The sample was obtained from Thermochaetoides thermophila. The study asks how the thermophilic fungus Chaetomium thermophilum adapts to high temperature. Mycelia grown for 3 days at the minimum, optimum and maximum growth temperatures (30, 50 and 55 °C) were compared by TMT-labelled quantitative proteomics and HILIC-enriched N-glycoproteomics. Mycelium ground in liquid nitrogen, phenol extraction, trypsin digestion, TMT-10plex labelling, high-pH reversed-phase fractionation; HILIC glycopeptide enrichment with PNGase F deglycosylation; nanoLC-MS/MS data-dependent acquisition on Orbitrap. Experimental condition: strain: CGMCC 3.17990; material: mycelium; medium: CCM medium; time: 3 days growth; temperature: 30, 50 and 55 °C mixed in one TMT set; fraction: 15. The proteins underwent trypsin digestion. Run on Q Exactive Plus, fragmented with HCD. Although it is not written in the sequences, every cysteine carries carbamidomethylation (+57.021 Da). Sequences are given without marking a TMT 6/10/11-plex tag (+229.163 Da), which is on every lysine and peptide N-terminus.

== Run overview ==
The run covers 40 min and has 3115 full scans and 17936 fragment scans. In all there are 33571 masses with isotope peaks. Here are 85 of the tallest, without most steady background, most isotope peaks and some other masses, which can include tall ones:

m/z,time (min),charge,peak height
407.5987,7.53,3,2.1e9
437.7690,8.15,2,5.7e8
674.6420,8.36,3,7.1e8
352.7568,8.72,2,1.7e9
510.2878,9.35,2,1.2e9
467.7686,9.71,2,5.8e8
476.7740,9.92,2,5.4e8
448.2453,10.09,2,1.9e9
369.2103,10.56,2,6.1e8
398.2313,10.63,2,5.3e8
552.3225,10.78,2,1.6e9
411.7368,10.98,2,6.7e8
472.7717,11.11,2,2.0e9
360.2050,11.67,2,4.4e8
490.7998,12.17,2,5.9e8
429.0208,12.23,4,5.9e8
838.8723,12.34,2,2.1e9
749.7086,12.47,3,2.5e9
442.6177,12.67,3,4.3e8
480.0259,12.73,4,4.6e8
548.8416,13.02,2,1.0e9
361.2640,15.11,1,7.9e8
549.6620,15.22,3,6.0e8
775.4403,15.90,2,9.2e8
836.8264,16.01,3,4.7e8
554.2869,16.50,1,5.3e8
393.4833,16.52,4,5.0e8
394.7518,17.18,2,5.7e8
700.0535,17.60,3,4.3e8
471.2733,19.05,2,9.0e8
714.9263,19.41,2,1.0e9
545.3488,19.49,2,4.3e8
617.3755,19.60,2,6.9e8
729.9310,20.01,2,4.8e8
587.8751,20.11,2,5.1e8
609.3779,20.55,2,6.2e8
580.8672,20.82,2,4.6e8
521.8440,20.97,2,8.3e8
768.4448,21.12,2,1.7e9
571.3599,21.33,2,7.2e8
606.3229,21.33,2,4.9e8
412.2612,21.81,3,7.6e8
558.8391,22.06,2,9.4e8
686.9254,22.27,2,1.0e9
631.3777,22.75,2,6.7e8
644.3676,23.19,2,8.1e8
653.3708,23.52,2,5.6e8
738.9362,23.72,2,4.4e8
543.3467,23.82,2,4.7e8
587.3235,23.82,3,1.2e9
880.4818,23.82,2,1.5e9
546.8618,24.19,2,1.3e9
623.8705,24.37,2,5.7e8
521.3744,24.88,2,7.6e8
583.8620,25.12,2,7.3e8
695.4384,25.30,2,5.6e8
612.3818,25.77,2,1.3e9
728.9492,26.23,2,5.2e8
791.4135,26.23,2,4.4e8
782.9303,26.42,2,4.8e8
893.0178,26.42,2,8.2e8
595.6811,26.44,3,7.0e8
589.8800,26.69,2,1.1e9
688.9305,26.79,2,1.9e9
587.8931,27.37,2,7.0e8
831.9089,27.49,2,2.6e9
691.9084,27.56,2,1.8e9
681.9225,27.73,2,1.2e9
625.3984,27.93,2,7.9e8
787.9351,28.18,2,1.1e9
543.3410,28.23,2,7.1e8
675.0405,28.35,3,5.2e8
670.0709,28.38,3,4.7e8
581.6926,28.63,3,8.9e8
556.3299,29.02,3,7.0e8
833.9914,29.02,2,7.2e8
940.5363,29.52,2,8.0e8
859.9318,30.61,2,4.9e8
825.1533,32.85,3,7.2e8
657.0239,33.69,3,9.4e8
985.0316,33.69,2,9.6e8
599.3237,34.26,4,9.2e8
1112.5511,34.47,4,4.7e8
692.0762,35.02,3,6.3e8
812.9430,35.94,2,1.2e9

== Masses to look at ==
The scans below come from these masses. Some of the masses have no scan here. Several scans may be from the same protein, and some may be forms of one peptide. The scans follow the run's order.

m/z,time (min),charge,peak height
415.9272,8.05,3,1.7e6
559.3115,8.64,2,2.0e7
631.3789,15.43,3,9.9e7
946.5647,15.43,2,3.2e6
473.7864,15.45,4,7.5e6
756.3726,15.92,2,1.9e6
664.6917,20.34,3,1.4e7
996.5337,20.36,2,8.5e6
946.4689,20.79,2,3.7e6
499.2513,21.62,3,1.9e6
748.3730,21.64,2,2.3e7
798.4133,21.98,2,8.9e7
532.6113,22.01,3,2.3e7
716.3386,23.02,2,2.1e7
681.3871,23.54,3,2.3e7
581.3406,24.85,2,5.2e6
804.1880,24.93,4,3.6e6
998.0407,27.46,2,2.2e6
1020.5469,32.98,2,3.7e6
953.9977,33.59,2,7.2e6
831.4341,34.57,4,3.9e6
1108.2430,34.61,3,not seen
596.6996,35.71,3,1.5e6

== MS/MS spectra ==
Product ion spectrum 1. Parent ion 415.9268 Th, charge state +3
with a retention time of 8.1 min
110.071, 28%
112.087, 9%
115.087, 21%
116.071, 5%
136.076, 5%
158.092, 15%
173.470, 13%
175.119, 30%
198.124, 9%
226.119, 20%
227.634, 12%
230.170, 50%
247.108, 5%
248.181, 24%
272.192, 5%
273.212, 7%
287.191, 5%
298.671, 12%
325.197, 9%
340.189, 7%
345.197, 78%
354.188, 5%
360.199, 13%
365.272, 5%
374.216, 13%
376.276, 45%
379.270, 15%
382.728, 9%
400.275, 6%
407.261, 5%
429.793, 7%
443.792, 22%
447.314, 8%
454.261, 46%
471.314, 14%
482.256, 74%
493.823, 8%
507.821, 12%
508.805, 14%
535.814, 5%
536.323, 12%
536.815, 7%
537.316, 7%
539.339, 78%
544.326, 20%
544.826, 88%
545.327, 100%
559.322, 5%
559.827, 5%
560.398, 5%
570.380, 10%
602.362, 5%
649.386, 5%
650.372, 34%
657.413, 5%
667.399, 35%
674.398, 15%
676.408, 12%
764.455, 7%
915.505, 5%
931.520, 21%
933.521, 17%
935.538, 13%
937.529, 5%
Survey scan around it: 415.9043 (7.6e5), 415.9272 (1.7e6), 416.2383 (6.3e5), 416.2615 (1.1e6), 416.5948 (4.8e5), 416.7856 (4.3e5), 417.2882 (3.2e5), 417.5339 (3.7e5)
Peak labels:
mz,ion
230.170,cleaved tag
175.119,y1
443.792,b4²⁺
379.270,b3²⁺
158.092,y1-NH3
360.199,y3
507.821,b5²⁺
112.087,R-NH3 immonium
400.275,b2
287.191,b1
Assignment: GLKEQGR (probable)
Source protein: Aminopeptidase (CTHT_0020550, G0S3C8, Chaetomium thermophilum)

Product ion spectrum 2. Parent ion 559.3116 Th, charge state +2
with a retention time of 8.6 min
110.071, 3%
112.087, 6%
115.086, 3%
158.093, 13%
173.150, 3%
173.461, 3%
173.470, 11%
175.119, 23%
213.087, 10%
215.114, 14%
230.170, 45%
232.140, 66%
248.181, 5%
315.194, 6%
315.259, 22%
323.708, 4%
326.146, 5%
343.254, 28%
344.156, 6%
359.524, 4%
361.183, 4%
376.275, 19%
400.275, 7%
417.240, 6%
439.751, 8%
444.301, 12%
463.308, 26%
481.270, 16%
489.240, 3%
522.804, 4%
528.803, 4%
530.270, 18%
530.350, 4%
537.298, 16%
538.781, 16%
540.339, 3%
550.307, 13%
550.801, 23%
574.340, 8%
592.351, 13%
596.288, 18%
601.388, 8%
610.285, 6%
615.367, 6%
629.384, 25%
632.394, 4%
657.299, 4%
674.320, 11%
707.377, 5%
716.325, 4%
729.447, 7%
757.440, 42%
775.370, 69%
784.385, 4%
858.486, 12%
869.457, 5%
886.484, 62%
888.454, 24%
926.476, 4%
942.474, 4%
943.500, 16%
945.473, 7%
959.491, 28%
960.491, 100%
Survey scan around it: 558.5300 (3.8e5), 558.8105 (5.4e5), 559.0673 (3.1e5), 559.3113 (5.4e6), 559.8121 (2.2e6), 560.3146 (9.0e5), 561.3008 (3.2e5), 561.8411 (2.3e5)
Peak labels:
mz,ion
775.370,y7
232.140,y2
886.484,b6
230.170,cleaved tag
757.440,b5
343.254,b1
629.384,b4
550.801,parent-NH3²⁺
175.119,y1
315.259,a1
943.500,b7
215.114,y2-NH3
158.093,y1-NH3
550.307,parent-H2O²⁺
858.486,a6
444.301,b2
674.320,y6
601.388,a4
729.447,a5
344.156,y3-NH3
112.087,R-NH3 immonium
869.457,b6-NH3
530.350,a3
657.299,y6-NH3
361.183,y3
926.476,b7-NH3
489.240,y4
540.339,b3-H2O
Assignment: ITNAQEGR (confident)
Source protein: Thioesterase domain-containing protein (CTHT_0044730, G0S966, Chaetomium thermophilum)

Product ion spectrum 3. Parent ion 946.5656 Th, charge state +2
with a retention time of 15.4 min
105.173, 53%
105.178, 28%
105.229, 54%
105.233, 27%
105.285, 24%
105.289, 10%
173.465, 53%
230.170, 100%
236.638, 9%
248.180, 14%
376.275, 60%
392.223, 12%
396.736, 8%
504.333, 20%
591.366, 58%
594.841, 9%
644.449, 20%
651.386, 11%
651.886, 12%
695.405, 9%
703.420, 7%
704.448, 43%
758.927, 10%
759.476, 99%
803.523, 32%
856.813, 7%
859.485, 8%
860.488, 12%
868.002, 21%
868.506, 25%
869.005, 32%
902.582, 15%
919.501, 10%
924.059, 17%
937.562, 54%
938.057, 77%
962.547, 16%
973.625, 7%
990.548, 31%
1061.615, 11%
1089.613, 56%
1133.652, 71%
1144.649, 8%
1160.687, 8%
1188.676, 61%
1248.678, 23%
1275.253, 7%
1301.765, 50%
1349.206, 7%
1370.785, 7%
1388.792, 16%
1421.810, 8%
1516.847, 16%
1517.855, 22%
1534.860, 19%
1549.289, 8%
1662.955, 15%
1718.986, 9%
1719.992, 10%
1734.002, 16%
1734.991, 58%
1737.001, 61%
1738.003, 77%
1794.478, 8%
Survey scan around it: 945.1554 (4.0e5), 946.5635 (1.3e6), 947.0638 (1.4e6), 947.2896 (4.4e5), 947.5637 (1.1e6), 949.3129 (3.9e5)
Peak labels:
mz,ion
230.170,cleaved tag
759.476,b3
938.057,parent-NH3²⁺
1133.652,y8
1188.676,b7
376.275,y1
591.366,y3
1089.613,b6
937.562,parent-H2O²⁺
1301.765,b8
704.448,y4
803.523,y5
990.548,b5
1248.678,y9
1517.855,b10 M+1
644.449,b2
504.333,y2
1516.847,b10
962.547,a5
1388.792,b9
902.582,y6
651.886,b8²⁺ M+1
1061.615,a6
651.386,b8²⁺
919.501,b4
758.927,b10²⁺
594.841,b7²⁺
1160.687,a7
1370.785,b9-H2O
973.625,y7
Assignment: GKDCAVVLSQK (confident)
Source protein: Proteasome alpha-type subunits domain-containing protein (CTHT_0063920, G0SEJ0, Chaetomium thermophilum)

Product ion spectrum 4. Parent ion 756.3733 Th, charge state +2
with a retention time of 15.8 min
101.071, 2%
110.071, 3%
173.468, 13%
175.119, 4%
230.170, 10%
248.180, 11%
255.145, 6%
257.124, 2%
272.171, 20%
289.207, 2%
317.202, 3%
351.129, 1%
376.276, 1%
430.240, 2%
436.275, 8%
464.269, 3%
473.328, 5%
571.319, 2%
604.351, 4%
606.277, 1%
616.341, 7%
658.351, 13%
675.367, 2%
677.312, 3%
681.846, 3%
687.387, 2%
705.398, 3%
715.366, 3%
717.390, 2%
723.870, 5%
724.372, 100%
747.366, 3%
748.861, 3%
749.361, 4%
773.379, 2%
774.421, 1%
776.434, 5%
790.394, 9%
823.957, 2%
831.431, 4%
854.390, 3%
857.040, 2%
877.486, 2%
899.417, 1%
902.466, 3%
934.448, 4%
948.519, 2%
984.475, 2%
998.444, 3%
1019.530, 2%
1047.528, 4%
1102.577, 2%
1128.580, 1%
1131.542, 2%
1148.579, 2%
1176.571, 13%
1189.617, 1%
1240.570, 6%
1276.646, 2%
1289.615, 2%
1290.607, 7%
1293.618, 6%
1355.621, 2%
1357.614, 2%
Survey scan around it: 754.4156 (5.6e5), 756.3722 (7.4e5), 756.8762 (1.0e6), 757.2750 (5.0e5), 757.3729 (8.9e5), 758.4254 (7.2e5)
Peak labels:
mz,ion
724.372,parent-CH4SO²⁺
272.171,y2
658.351,y6
1176.571,b9-CH4SO
230.170,cleaved tag
790.394,b5-CH4SO
436.275,a2
255.145,y2-NH3
1240.570,b9
1047.528,b8-CH4SO
175.119,y1
934.448,b7-CH4SO
747.366,parent-H2O²⁺
998.444,b7
464.269,b2
317.202,b1
854.390,b5
1131.542,y10-CH4SO
984.475,y9-CH4SO
675.367,b4-CH4SO
571.319,y5
101.071,Q immonium
773.379,y7
289.207,a1
Assignment: SFM[Oxidation]QDSGLEPR (confident)
Source protein: Thioesterase domain-containing protein (CTHT_0044730, G0S966, Chaetomium thermophilum)

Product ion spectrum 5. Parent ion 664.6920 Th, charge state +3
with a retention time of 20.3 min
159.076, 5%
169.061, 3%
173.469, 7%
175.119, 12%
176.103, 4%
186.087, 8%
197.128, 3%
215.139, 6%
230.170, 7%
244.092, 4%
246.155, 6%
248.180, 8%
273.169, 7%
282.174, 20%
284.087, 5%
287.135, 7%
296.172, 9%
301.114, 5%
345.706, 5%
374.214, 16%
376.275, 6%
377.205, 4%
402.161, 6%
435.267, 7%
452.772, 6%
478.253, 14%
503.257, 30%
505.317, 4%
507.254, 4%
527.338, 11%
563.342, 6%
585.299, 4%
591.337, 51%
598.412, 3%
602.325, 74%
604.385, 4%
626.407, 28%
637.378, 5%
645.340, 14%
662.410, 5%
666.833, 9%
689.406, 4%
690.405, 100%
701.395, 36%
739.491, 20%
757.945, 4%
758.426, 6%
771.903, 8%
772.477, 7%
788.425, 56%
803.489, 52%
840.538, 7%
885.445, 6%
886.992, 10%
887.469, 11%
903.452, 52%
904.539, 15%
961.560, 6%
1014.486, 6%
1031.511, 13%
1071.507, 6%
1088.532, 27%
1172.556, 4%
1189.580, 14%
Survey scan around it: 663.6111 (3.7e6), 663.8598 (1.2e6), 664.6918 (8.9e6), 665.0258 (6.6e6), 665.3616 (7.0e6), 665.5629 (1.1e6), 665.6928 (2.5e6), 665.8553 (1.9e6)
Peak labels:
mz,ion
690.405,b4
602.325,y5
788.425,y7
803.489,b5
903.452,y8
591.337,b3
701.395,y6
503.257,y4
626.407,b4-CH4SO
1088.532,y10
739.491,b5-CH4SO
374.214,y3
904.539,b6
478.253,b2
1189.580,y11
1031.511,y9
175.119,y1
527.338,b3-CH4SO
186.087,int. GQ
840.538,b6-CH4SO
230.170,cleaved tag
287.135,int. TGQ
246.155,y2
402.161,int. TGQD
1071.507,y10-NH3
563.342,a3
215.139,int. TI
961.560,b7
1014.486,y9-NH3
885.445,y8-H2O
301.114,int. GQD
662.410,a4
159.076,int. TG
1172.556,y11-NH3
244.092,int. QD
377.205,b1
507.254,y9-H2O²⁺
585.299,y5-NH3
197.128,int. TI-H2O
Assignment: M[Oxidation]TIVLTGQDSVVEQAR (confident)
Source protein: Acetolactate synthase small subunit-like protein (CTHT_0008710, G0S046, Chaetomium thermophilum)

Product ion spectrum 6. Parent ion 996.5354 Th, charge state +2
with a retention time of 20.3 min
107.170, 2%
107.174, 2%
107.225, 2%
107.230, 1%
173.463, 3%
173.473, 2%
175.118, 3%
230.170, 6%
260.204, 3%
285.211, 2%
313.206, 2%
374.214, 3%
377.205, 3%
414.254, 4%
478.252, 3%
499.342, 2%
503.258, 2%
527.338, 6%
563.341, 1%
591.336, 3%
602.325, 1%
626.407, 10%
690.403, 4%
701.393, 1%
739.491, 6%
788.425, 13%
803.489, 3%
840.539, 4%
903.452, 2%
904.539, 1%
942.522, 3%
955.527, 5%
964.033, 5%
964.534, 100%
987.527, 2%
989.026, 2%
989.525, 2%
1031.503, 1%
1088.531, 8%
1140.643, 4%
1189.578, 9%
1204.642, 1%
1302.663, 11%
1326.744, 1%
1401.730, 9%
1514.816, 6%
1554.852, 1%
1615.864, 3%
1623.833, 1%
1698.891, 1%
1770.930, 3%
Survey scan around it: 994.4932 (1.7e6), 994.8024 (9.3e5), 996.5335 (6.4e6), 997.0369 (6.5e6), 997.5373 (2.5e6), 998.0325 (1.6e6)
The same neutral mass as scan 5, at another charge and at about the same time. The peaks in common include scan 5's y4, y5, y6, y7, y8, y9, y10 and y11.
Peak labels:
mz,ion
964.534,parent-CH4SO²⁺
788.425,y7
1302.663,y12
626.407,b4-CH4SO
1401.730,y13
1189.578,y11
1088.531,y10
527.338,b3-CH4SO
739.491,b5-CH4SO
230.170,cleaved tag
1514.816,y14
1140.643,b9-CH4SO
690.403,b4
414.254,b2-CH4SO
840.539,b6-CH4SO
175.118,y1
1615.864,y15
374.214,y3
591.336,b3
803.489,b5
478.252,b2
377.205,b1
903.452,y8
503.258,y4
987.527,parent-H2O²⁺
1031.503,y9
904.539,b6
1204.642,b9
602.325,y5
1554.852,b13-CH4SO
1326.744,b11-CH4SO
701.393,y6
563.341,a3
Assignment: M[Oxidation]TIVLTGQDSVVEQAR (confident)
Source protein: Acetolactate synthase small subunit-like protein (CTHT_0008710, G0S046, Chaetomium thermophilum)

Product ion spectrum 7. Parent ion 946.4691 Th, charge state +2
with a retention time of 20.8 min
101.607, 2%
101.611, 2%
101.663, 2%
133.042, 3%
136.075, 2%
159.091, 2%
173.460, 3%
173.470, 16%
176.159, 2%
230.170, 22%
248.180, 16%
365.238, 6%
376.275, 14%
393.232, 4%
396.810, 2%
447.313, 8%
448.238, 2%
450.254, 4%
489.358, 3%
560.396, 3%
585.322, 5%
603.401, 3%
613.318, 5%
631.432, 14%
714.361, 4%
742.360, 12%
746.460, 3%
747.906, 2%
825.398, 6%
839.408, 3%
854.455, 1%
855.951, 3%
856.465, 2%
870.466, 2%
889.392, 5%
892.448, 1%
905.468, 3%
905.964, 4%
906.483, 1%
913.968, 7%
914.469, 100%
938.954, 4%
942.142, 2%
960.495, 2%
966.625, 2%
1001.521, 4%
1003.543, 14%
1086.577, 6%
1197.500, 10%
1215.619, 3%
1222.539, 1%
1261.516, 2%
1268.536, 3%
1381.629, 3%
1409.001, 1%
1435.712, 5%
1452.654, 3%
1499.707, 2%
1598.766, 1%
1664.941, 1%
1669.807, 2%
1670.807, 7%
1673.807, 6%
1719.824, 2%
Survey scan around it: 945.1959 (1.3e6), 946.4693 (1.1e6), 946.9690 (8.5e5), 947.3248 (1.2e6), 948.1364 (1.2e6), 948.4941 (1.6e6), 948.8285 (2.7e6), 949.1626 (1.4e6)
Peak labels:
mz,ion
914.469,parent-CH4SO²⁺
230.170,cleaved tag
1003.543,y7
376.275,y1
631.432,y4
742.360,b4
1197.500,b8-CH4SO
447.313,y2
365.238,a1
825.398,b5-CH4SO
1086.577,y8-CH4SO
585.322,a3
613.318,b3
1435.712,y11-CH4SO
889.392,b5
393.232,b1
450.254,b2
714.361,a4
560.396,y3
1381.629,b10-CH4SO
1268.536,b9-CH4SO
1215.619,y9-CH4SO
133.042,C(cam) immonium
746.460,y5
1499.707,y11
136.075,Y immonium
1261.516,b8
906.483,y6
Assignment: YGYEM[Oxidation]PCDALAK (confident)
Source protein: Proteasome alpha-type subunits domain-containing protein (CTHT_0063920, G0SEJ0, Chaetomium thermophilum)

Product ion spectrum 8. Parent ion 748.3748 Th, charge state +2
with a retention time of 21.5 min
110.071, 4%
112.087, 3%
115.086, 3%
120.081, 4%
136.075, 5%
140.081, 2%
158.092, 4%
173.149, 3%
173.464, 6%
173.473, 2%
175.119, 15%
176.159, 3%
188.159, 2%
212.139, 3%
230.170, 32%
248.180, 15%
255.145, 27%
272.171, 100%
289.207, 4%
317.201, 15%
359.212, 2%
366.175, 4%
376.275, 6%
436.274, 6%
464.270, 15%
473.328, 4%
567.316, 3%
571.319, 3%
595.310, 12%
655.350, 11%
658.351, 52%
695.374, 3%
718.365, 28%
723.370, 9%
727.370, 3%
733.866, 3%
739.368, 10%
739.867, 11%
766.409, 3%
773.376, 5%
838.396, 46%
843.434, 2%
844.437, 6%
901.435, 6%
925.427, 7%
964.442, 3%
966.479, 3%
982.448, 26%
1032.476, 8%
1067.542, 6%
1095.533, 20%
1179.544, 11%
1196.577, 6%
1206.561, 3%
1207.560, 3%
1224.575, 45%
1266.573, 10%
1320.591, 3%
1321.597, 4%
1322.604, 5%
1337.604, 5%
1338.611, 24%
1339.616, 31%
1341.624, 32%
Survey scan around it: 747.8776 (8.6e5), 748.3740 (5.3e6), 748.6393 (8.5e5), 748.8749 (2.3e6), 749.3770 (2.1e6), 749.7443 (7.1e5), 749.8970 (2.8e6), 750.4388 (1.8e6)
Against scan 4, the neutral mass is about 16.00 Da lighter. Recurring here: scan 4's b1, b2, y1, y2, y5, y6 and y7. Moved by the same mass: scan 4's b5 to 838.396, b7 to 982.448, b9 to 1224.575.
Peak labels:
mz,ion
272.171,y2
658.351,y6
838.396,b5
1224.575,b9
230.170,cleaved tag
255.145,y2-NH3
982.448,b7
1095.533,b8
317.201,b1
175.119,y1
464.270,b2
595.310,b3
1179.544,y10
739.867,parent-NH3²⁺
739.368,parent-H2O²⁺
723.370,b4
1032.476,y9
925.427,b6
1196.577,a9
901.435,y8
1067.542,a8
436.274,a2
773.376,y7
158.092,y1-NH3
120.081,F immonium
289.207,a1
1207.560,b9-H2O M+1
964.442,b7-H2O
112.087,R-NH3 immonium
1206.561,b9-H2O
567.316,a3
695.374,a4
571.319,y5
Assignment: SFMQDSGLEPR (confident)
Source protein: Thioesterase domain-containing protein (CTHT_0044730, G0S966, Chaetomium thermophilum)

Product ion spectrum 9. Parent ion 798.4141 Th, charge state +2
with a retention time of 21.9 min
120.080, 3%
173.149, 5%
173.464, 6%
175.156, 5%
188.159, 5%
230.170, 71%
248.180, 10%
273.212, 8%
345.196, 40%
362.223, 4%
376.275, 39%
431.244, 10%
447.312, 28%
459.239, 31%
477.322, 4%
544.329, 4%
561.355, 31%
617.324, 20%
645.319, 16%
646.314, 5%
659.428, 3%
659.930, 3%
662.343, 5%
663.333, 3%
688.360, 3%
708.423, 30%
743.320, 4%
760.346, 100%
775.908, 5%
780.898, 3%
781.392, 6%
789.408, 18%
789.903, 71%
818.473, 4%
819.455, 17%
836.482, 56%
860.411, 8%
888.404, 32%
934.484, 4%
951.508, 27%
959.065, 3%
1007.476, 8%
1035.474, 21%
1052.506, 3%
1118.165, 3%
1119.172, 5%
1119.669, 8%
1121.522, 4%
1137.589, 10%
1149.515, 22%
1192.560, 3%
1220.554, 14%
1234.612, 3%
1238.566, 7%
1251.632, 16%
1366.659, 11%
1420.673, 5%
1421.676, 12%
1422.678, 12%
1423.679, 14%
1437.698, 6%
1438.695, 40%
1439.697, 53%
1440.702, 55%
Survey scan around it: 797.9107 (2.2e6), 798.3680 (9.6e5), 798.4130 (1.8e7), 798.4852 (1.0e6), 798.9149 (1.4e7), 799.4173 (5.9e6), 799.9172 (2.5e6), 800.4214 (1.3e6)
Peak labels:
mz,ion
760.346,b4
230.170,cleaved tag
789.903,parent-NH3²⁺
836.482,y5
345.196,b1
376.275,y1
888.404,b5
561.355,y3
459.239,b2
708.423,y4
447.312,y2
951.508,y6
1149.515,b7
1035.474,b6
617.324,a3
789.408,parent-H2O²⁺
819.455,y5-NH3
1251.632,y8
645.319,b3
1220.554,b8
1137.589,y7
431.244,a2
1007.476,a6
860.411,a5
743.320,b4-NH3
544.329,y3-NH3
1121.522,a7
934.484,y6-NH3
1192.560,a8
120.080,F immonium
1234.612,y8-NH3
Assignment: DNWDQFNAK (confident)
Source protein: Aminopeptidase (CTHT_0020550, G0S3C8, Chaetomium thermophilum)

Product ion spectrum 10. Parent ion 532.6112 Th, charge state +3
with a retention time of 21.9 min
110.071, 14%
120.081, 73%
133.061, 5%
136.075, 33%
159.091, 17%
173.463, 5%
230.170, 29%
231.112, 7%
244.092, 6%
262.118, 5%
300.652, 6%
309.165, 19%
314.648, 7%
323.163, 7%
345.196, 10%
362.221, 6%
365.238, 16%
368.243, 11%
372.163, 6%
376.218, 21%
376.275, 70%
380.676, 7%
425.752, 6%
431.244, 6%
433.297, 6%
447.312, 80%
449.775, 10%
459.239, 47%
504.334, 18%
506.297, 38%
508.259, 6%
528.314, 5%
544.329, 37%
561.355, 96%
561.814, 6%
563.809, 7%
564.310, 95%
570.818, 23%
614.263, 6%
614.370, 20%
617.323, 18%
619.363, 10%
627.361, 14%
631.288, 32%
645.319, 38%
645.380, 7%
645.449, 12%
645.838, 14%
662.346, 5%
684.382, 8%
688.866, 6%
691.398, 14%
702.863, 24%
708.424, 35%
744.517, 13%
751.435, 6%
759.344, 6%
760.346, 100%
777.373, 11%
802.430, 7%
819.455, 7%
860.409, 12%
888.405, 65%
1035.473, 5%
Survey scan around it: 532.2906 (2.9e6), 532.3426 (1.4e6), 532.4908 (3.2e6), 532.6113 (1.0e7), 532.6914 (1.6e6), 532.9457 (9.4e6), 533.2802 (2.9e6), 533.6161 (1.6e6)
Same neutral mass as scan 9, in a different charge state and at about the same time. Recurring here: scan 9's b3, b4, b5, b6, y1, y2, y3 and y4.
Peak labels:
mz,ion
760.346,b4
561.355,y3
447.312,y2
120.081,F immonium
376.275,y1
888.405,b5
459.239,b2
645.319,b3
544.329,y3-NH3
708.424,y4
230.170,cleaved tag
617.323,a3
159.091,W immonium
691.398,y4-NH3
860.409,a5
345.196,b1
819.455,y5-NH3
431.244,a2
244.092,int. DQ
1035.473,b6
262.118,int. FN
Assignment: DNWDQFNAK (confident)
Source protein: Aminopeptidase (CTHT_0020550, G0S3C8, Chaetomium thermophilum)

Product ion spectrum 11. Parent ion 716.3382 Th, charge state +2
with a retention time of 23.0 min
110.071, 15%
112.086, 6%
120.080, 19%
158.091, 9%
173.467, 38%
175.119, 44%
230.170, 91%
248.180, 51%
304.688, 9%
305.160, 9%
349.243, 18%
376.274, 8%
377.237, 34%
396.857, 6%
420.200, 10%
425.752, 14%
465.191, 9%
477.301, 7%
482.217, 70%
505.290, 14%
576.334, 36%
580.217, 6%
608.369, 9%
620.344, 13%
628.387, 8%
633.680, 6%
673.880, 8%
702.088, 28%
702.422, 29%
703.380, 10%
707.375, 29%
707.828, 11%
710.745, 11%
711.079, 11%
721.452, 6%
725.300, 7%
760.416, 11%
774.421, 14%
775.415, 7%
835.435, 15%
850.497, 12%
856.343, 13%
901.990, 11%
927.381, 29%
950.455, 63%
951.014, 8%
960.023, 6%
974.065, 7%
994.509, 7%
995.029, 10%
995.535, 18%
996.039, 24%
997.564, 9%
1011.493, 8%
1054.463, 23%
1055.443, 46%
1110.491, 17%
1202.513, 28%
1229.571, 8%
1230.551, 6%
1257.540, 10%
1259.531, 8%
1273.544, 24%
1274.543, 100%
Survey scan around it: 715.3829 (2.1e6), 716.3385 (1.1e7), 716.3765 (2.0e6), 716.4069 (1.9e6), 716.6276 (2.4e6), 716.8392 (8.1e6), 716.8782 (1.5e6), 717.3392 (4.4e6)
Peak labels:
mz,ion
230.170,cleaved tag
482.217,y3
950.455,b6
1055.443,y8
175.119,y1
576.334,b3
377.237,b1
927.381,y7
707.375,b4
120.080,F immonium
349.243,a1
1110.491,b7
835.435,b5
505.290,b2
856.343,y6
707.828,parent-NH3²⁺
158.091,y1-NH3
465.191,y3-NH3
305.160,y2-NH3
725.300,y5
477.301,a2
580.217,y4-NH3
112.086,R-NH3 immonium
Assignment: FQAMQDCFR (confident)
Source protein: Mitochondrial intermembrane space import and assembly protein 40 (CTHT_0064920, G0SG38, Chaetomium thermophilum)

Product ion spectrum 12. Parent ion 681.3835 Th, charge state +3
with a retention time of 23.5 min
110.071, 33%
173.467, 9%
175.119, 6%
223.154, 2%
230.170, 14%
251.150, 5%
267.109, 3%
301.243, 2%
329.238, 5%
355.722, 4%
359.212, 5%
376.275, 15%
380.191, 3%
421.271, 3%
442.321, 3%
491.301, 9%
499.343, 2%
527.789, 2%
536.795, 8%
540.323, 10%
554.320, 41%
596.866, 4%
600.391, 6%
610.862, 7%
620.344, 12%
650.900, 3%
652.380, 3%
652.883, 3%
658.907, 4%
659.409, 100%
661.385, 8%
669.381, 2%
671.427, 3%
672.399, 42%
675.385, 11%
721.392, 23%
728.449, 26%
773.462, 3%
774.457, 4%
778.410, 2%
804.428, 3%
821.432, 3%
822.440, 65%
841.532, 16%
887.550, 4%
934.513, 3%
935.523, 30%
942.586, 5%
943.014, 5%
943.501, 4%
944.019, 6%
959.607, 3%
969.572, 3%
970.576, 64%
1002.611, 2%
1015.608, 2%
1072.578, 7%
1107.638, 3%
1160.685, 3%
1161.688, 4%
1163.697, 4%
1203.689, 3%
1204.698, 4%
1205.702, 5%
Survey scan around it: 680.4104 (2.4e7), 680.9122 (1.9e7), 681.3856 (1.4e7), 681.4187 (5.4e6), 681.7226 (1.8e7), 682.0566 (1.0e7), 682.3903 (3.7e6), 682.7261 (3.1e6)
Peak labels:
mz,ion
822.440,y5
970.576,b7
554.320,b8²⁺
110.071,H immonium
935.523,y6
728.449,b5
721.392,y4
841.532,b6
376.275,y1
230.170,cleaved tag
620.344,y3
675.385,parent-H2O³⁺
491.301,y2
661.385,b10²⁺
536.795,y7²⁺
610.862,b9²⁺
1072.578,y7
600.391,b4
251.150,int. HL
1205.702,b9-NH3 M+2
942.586,a7
329.238,b1
1204.698,b9-NH3 M+1
267.109,int. EH
652.883,b10-H2O²⁺ M+1
1107.638,b8
442.321,b2
804.428,y5-H2O
1203.689,b9-NH3
380.191,int. LEH
652.380,b10-H2O²⁺
223.154,int. HL-CO
499.343,b3
527.789,y7-H2O²⁺
301.243,a1
Assignment: VLGTQLEHLTTEDK (probable)
Source protein: Aminopeptidase (CTHT_0020550, G0S3C8, Chaetomium thermophilum)

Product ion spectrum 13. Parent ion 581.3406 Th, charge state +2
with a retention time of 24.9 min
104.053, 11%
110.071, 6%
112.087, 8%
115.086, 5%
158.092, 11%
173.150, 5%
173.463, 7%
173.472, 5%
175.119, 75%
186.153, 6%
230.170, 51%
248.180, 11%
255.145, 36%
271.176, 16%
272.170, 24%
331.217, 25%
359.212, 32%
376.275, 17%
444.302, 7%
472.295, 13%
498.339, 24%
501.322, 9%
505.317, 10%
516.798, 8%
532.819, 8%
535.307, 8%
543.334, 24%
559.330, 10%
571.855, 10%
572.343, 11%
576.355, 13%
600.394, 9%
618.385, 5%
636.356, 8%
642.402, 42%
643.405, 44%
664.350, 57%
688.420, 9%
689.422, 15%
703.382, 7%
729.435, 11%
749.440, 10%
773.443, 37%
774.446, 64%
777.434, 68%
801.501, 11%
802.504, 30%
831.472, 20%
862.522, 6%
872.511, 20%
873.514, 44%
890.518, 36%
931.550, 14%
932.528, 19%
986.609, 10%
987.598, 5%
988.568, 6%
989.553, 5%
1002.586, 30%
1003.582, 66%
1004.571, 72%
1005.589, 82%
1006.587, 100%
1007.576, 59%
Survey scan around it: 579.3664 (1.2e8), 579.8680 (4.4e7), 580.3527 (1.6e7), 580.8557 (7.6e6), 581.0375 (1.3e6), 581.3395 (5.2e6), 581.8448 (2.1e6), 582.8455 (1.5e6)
Peak labels:
mz,ion
175.119,y1
777.434,b5
774.446,y6
664.350,b4
230.170,cleaved tag
255.145,y2-NH3
890.518,b6
331.217,b1
272.170,y2
498.339,y4
872.511,b6-H2O
831.472,y7
158.092,y1-NH3
572.343,parent-H2O²⁺
749.440,a5
535.307,b3
112.087,R-NH3 immonium
636.356,a4
862.522,a6
Assignment: TGFELIPR (probable)
Source protein: Cysteine protease (CTHT_0048230, G0SAY4, Chaetomium thermophilum)

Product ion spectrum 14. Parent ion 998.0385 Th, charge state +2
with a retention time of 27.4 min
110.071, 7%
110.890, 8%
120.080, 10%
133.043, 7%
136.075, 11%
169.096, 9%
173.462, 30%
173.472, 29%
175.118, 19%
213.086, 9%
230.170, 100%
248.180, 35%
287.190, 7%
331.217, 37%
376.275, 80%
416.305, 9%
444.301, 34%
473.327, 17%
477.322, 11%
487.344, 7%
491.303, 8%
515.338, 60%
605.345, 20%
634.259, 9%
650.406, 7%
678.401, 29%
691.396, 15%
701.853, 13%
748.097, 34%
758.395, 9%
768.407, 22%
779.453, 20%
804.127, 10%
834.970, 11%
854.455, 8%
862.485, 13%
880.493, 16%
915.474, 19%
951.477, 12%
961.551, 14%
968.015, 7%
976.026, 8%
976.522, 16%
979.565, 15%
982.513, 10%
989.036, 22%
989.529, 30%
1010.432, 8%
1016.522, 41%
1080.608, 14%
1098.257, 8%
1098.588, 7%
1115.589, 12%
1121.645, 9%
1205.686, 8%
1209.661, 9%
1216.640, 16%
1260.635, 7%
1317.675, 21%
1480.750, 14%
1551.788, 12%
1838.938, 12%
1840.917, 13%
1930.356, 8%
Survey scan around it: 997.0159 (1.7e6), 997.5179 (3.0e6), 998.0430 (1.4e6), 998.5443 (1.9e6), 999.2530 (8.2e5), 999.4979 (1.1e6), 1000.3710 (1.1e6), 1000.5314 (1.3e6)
Peak labels:
mz,ion
230.170,cleaved tag
376.275,y1
515.338,b3
1016.522,y6
331.217,b1
444.301,b2
989.529,parent-NH3²⁺
678.401,b4
768.407,y4
989.036,parent-H2O²⁺
1317.675,y9
605.345,y3
779.453,b5
915.474,y5
1216.640,y8
880.493,b6
979.565,b7
1080.608,b8
961.551,b7-H2O
1480.750,y10
862.485,b6-H2O
1115.589,y7
1551.788,y11
136.075,Y immonium
120.080,F immonium
1209.661,b9-H2O
416.305,a2
491.303,y2
487.344,a3
650.406,a4
Assignment: TLAYTTVTFYNDK (probable)
Source protein: Thioesterase domain-containing protein (CTHT_0044730, G0S966, Chaetomium thermophilum)

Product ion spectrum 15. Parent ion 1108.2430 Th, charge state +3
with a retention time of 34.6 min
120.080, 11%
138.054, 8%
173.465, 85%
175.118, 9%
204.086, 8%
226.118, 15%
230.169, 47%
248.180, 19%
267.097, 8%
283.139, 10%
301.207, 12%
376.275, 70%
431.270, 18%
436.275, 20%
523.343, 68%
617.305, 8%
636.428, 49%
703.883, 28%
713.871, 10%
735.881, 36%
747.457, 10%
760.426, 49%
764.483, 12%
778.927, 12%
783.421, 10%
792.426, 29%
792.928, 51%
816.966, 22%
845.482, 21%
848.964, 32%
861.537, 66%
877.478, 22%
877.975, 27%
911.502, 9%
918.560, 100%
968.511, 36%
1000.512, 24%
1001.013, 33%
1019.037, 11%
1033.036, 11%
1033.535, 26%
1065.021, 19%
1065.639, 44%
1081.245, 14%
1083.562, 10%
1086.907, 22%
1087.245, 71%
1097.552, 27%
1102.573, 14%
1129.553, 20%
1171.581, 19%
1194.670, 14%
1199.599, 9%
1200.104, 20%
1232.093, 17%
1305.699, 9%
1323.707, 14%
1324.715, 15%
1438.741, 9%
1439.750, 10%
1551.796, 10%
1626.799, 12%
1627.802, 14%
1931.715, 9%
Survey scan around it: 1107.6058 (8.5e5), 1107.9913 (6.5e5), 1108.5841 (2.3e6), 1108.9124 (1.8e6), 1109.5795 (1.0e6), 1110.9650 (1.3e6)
Peak labels:
mz,ion
918.560,y6
1087.245,parent-CH4SO³⁺ M+1
376.275,y1
523.343,y2
861.537,y5
792.928,b12²⁺ M+1
636.428,y3
230.169,cleaved tag
735.881,b11²⁺
968.511,y15-H2O²⁺
1001.013,b16²⁺ M+1
848.964,b13²⁺
792.426,b12²⁺
877.975,b14²⁺ M+1
1000.512,b16²⁺
1086.907,parent-CH4SO³⁺
877.478,b14²⁺
1129.553,b18²⁺
436.275,a2
1065.021,b17²⁺
431.270,y5²⁺
1324.715,y9 M+1
226.118,int. PQ
1102.573,parent-NH3³⁺
1194.670,y8
1627.802,y12 M+1
1323.707,y9
1626.799,y12
764.483,y4
301.207,b1
120.080,F immonium
1019.037,y16-H2O²⁺
783.421,b12-H2O²⁺
283.139,int. GPQ
1439.750,y10 M+1
747.457,y4-NH3
1438.741,y10
1305.699,y9-H2O
Assignment: AYM[Oxidation]RPYGIATTLIGMDEEFGPQLFK (confident)
Source protein: Proteasome alpha-type subunits domain-containing protein (CTHT_0063920, G0SEJ0, Chaetomium thermophilum)

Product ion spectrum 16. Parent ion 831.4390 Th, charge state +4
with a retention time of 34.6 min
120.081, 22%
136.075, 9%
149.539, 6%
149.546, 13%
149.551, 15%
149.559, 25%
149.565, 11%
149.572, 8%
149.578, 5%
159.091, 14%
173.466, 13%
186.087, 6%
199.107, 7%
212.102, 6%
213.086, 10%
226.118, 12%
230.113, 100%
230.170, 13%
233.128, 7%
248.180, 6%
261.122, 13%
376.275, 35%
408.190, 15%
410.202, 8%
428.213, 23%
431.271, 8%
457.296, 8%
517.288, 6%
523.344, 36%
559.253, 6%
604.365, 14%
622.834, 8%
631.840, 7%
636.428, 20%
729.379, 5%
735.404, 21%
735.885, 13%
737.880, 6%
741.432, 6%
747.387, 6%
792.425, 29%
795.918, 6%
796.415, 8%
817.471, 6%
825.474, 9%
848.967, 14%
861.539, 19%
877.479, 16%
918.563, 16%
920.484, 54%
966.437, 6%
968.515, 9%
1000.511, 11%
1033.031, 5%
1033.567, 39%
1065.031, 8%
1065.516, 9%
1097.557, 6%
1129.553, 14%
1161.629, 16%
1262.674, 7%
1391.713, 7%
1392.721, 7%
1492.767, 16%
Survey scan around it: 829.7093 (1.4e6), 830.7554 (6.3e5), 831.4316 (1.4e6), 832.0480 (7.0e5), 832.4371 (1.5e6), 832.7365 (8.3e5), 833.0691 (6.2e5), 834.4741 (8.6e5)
Same neutral mass as scan 15, at another charge and at about the same time. The peaks in common include scan 15's b17²⁺, b18²⁺, y1, y2, y3, y5, y5²⁺ and y6.
Peak labels:
mz,ion
523.344,y2
376.275,y1
792.425,b12²⁺
120.081,F immonium
636.428,y3
861.539,y5
877.479,b14²⁺
918.563,y6
848.967,b13²⁺
1129.553,b18²⁺
230.170,cleaved tag
735.885,b11²⁺
1000.511,b16²⁺
136.075,Y immonium
968.515,y15-H2O²⁺
431.271,y5²⁺
1065.031,b17²⁺
Assignment: AYM[Oxidation]RPYGIATTLIGMDEEFGPQLFK (confident)
Source protein: Proteasome alpha-type subunits domain-containing protein (CTHT_0063920, G0SEJ0, Chaetomium thermophilum)

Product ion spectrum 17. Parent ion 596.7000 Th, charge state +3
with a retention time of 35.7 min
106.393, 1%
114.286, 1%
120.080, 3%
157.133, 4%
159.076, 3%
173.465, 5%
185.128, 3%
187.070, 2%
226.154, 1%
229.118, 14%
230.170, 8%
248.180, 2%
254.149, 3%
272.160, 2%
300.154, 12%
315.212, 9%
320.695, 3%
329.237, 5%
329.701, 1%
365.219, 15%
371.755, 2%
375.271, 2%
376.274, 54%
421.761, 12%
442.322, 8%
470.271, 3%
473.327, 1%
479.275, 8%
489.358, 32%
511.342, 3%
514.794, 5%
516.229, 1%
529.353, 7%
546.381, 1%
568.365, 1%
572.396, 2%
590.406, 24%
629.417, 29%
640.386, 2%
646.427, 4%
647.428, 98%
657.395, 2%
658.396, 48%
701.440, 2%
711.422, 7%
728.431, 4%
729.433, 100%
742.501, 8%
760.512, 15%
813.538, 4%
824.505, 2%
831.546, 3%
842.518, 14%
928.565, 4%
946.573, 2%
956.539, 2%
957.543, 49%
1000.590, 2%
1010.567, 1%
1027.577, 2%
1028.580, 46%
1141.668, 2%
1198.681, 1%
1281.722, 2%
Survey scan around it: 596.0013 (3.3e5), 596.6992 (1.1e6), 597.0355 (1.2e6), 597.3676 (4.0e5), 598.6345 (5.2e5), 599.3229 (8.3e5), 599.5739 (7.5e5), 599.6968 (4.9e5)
Peak labels:
mz,ion
729.433,b5
647.428,y4
376.274,y1
957.543,b7
658.396,b4
1028.580,b8
489.358,y2
629.417,y4-H2O
590.406,y3
760.512,y5
229.118,int. LD
842.518,b6
300.154,int. ALD
315.212,y4-H2O²⁺
742.501,y5-H2O
230.170,cleaved tag
442.322,b2
711.422,b5-H2O
529.353,b3
329.237,b1
928.565,y7-H2O
813.538,y6-H2O
157.133,int. AL-CO
185.128,int. AL
831.546,y6
159.076,int. GT
254.149,int. LGT-H2O
511.342,b3-H2O
701.440,a5
640.386,b4-H2O
371.755,y5-H2O²⁺
824.505,b6-H2O
187.070,int. DA
946.573,y7
272.160,int. LGT
1281.722,b11-H2O
1141.668,b9
1000.590,a8
572.396,y3-H2O
1010.567,b8-H2O
1198.681,b10
Assignment: VLSQ[Deamidated]ALDALGTLK (confident)
Source protein: Aminopeptidase (CTHT_0020550, G0S3C8, Chaetomium thermophilum)

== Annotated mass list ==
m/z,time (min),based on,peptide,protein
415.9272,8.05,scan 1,GLKEQGR,Aminopeptidase (G0S3C8)
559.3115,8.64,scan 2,ITNAQEGR,Thioesterase domain-containing protein (G0S966)
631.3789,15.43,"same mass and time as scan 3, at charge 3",GKDCAVVLSQK,Proteasome alpha-type subunits domain-containing protein (G0SEJ0)
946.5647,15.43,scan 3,GKDCAVVLSQK,Proteasome alpha-type subunits domain-containing protein (G0SEJ0)
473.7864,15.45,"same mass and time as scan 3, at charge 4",GKDCAVVLSQK,Proteasome alpha-type subunits domain-containing protein (G0SEJ0)
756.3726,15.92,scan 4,SFM[Oxidation]QDSGLEPR,Thioesterase domain-containing protein (G0S966)
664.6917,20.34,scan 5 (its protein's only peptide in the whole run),M[Oxidation]TIVLTGQDSVVEQAR,Acetolactate synthase small subunit-like protein (G0S046) (rests on one peptide)
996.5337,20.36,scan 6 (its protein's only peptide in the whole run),M[Oxidation]TIVLTGQDSVVEQAR,Acetolactate synthase small subunit-like protein (G0S046) (rests on one peptide)
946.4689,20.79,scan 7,YGYEM[Oxidation]PCDALAK,Proteasome alpha-type subunits domain-containing protein (G0SEJ0)
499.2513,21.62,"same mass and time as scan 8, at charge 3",SFMQDSGLEPR,Thioesterase domain-containing protein (G0S966)
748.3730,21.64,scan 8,SFMQDSGLEPR,Thioesterase domain-containing protein (G0S966)
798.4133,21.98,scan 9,DNWDQFNAK,Aminopeptidase (G0S3C8)
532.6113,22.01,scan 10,DNWDQFNAK,Aminopeptidase (G0S3C8)
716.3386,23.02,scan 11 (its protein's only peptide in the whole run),FQAMQDCFR,Mitochondrial intermembrane space import and assembly protein 40 (G0SG38) (rests on one peptide)
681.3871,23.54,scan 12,VLGTQLEHLTTEDK,Aminopeptidase (G0S3C8)
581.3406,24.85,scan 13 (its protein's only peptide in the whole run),TGFELIPR,Cysteine protease (G0SAY4) (rests on one peptide)
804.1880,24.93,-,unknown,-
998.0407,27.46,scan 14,TLAYTTVTFYNDK,Thioesterase domain-containing protein (G0S966)
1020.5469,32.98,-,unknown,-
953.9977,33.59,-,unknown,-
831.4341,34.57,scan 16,AYM[Oxidation]RPYGIATTLIGMDEEFGPQLFK,Proteasome alpha-type subunits domain-containing protein (G0SEJ0)
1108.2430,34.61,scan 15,AYM[Oxidation]RPYGIATTLIGMDEEFGPQLFK,Proteasome alpha-type subunits domain-containing protein (G0SEJ0)
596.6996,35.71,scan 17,VLSQ[Deamidated]ALDALGTLK,Aminopeptidase (G0S3C8)

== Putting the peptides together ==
- Scans 1, 9, 10, 12 and 17: 4 peptides of Aminopeptidase (CTHT_0020550, G0S3C8, Chaetomium thermophilum). These scans cover residues 239-245, 559-572, 608-620 and 801-809 of its 884 residues.
- Scans 2, 4, 8 and 14: 3 peptides of Thioesterase domain-containing protein (CTHT_0044730, G0S966, Chaetomium thermophilum). These scans cover residues 20-30, 38-45 and 117-129 of its 175 residues.
- Scans 3, 7, 15 and 16: 3 peptides of Proteasome alpha-type subunits domain-containing protein (CTHT_0063920, G0SEJ0, Chaetomium thermophilum). These scans cover residues 42-52, 103-114 and 127-151 of its 254 residues.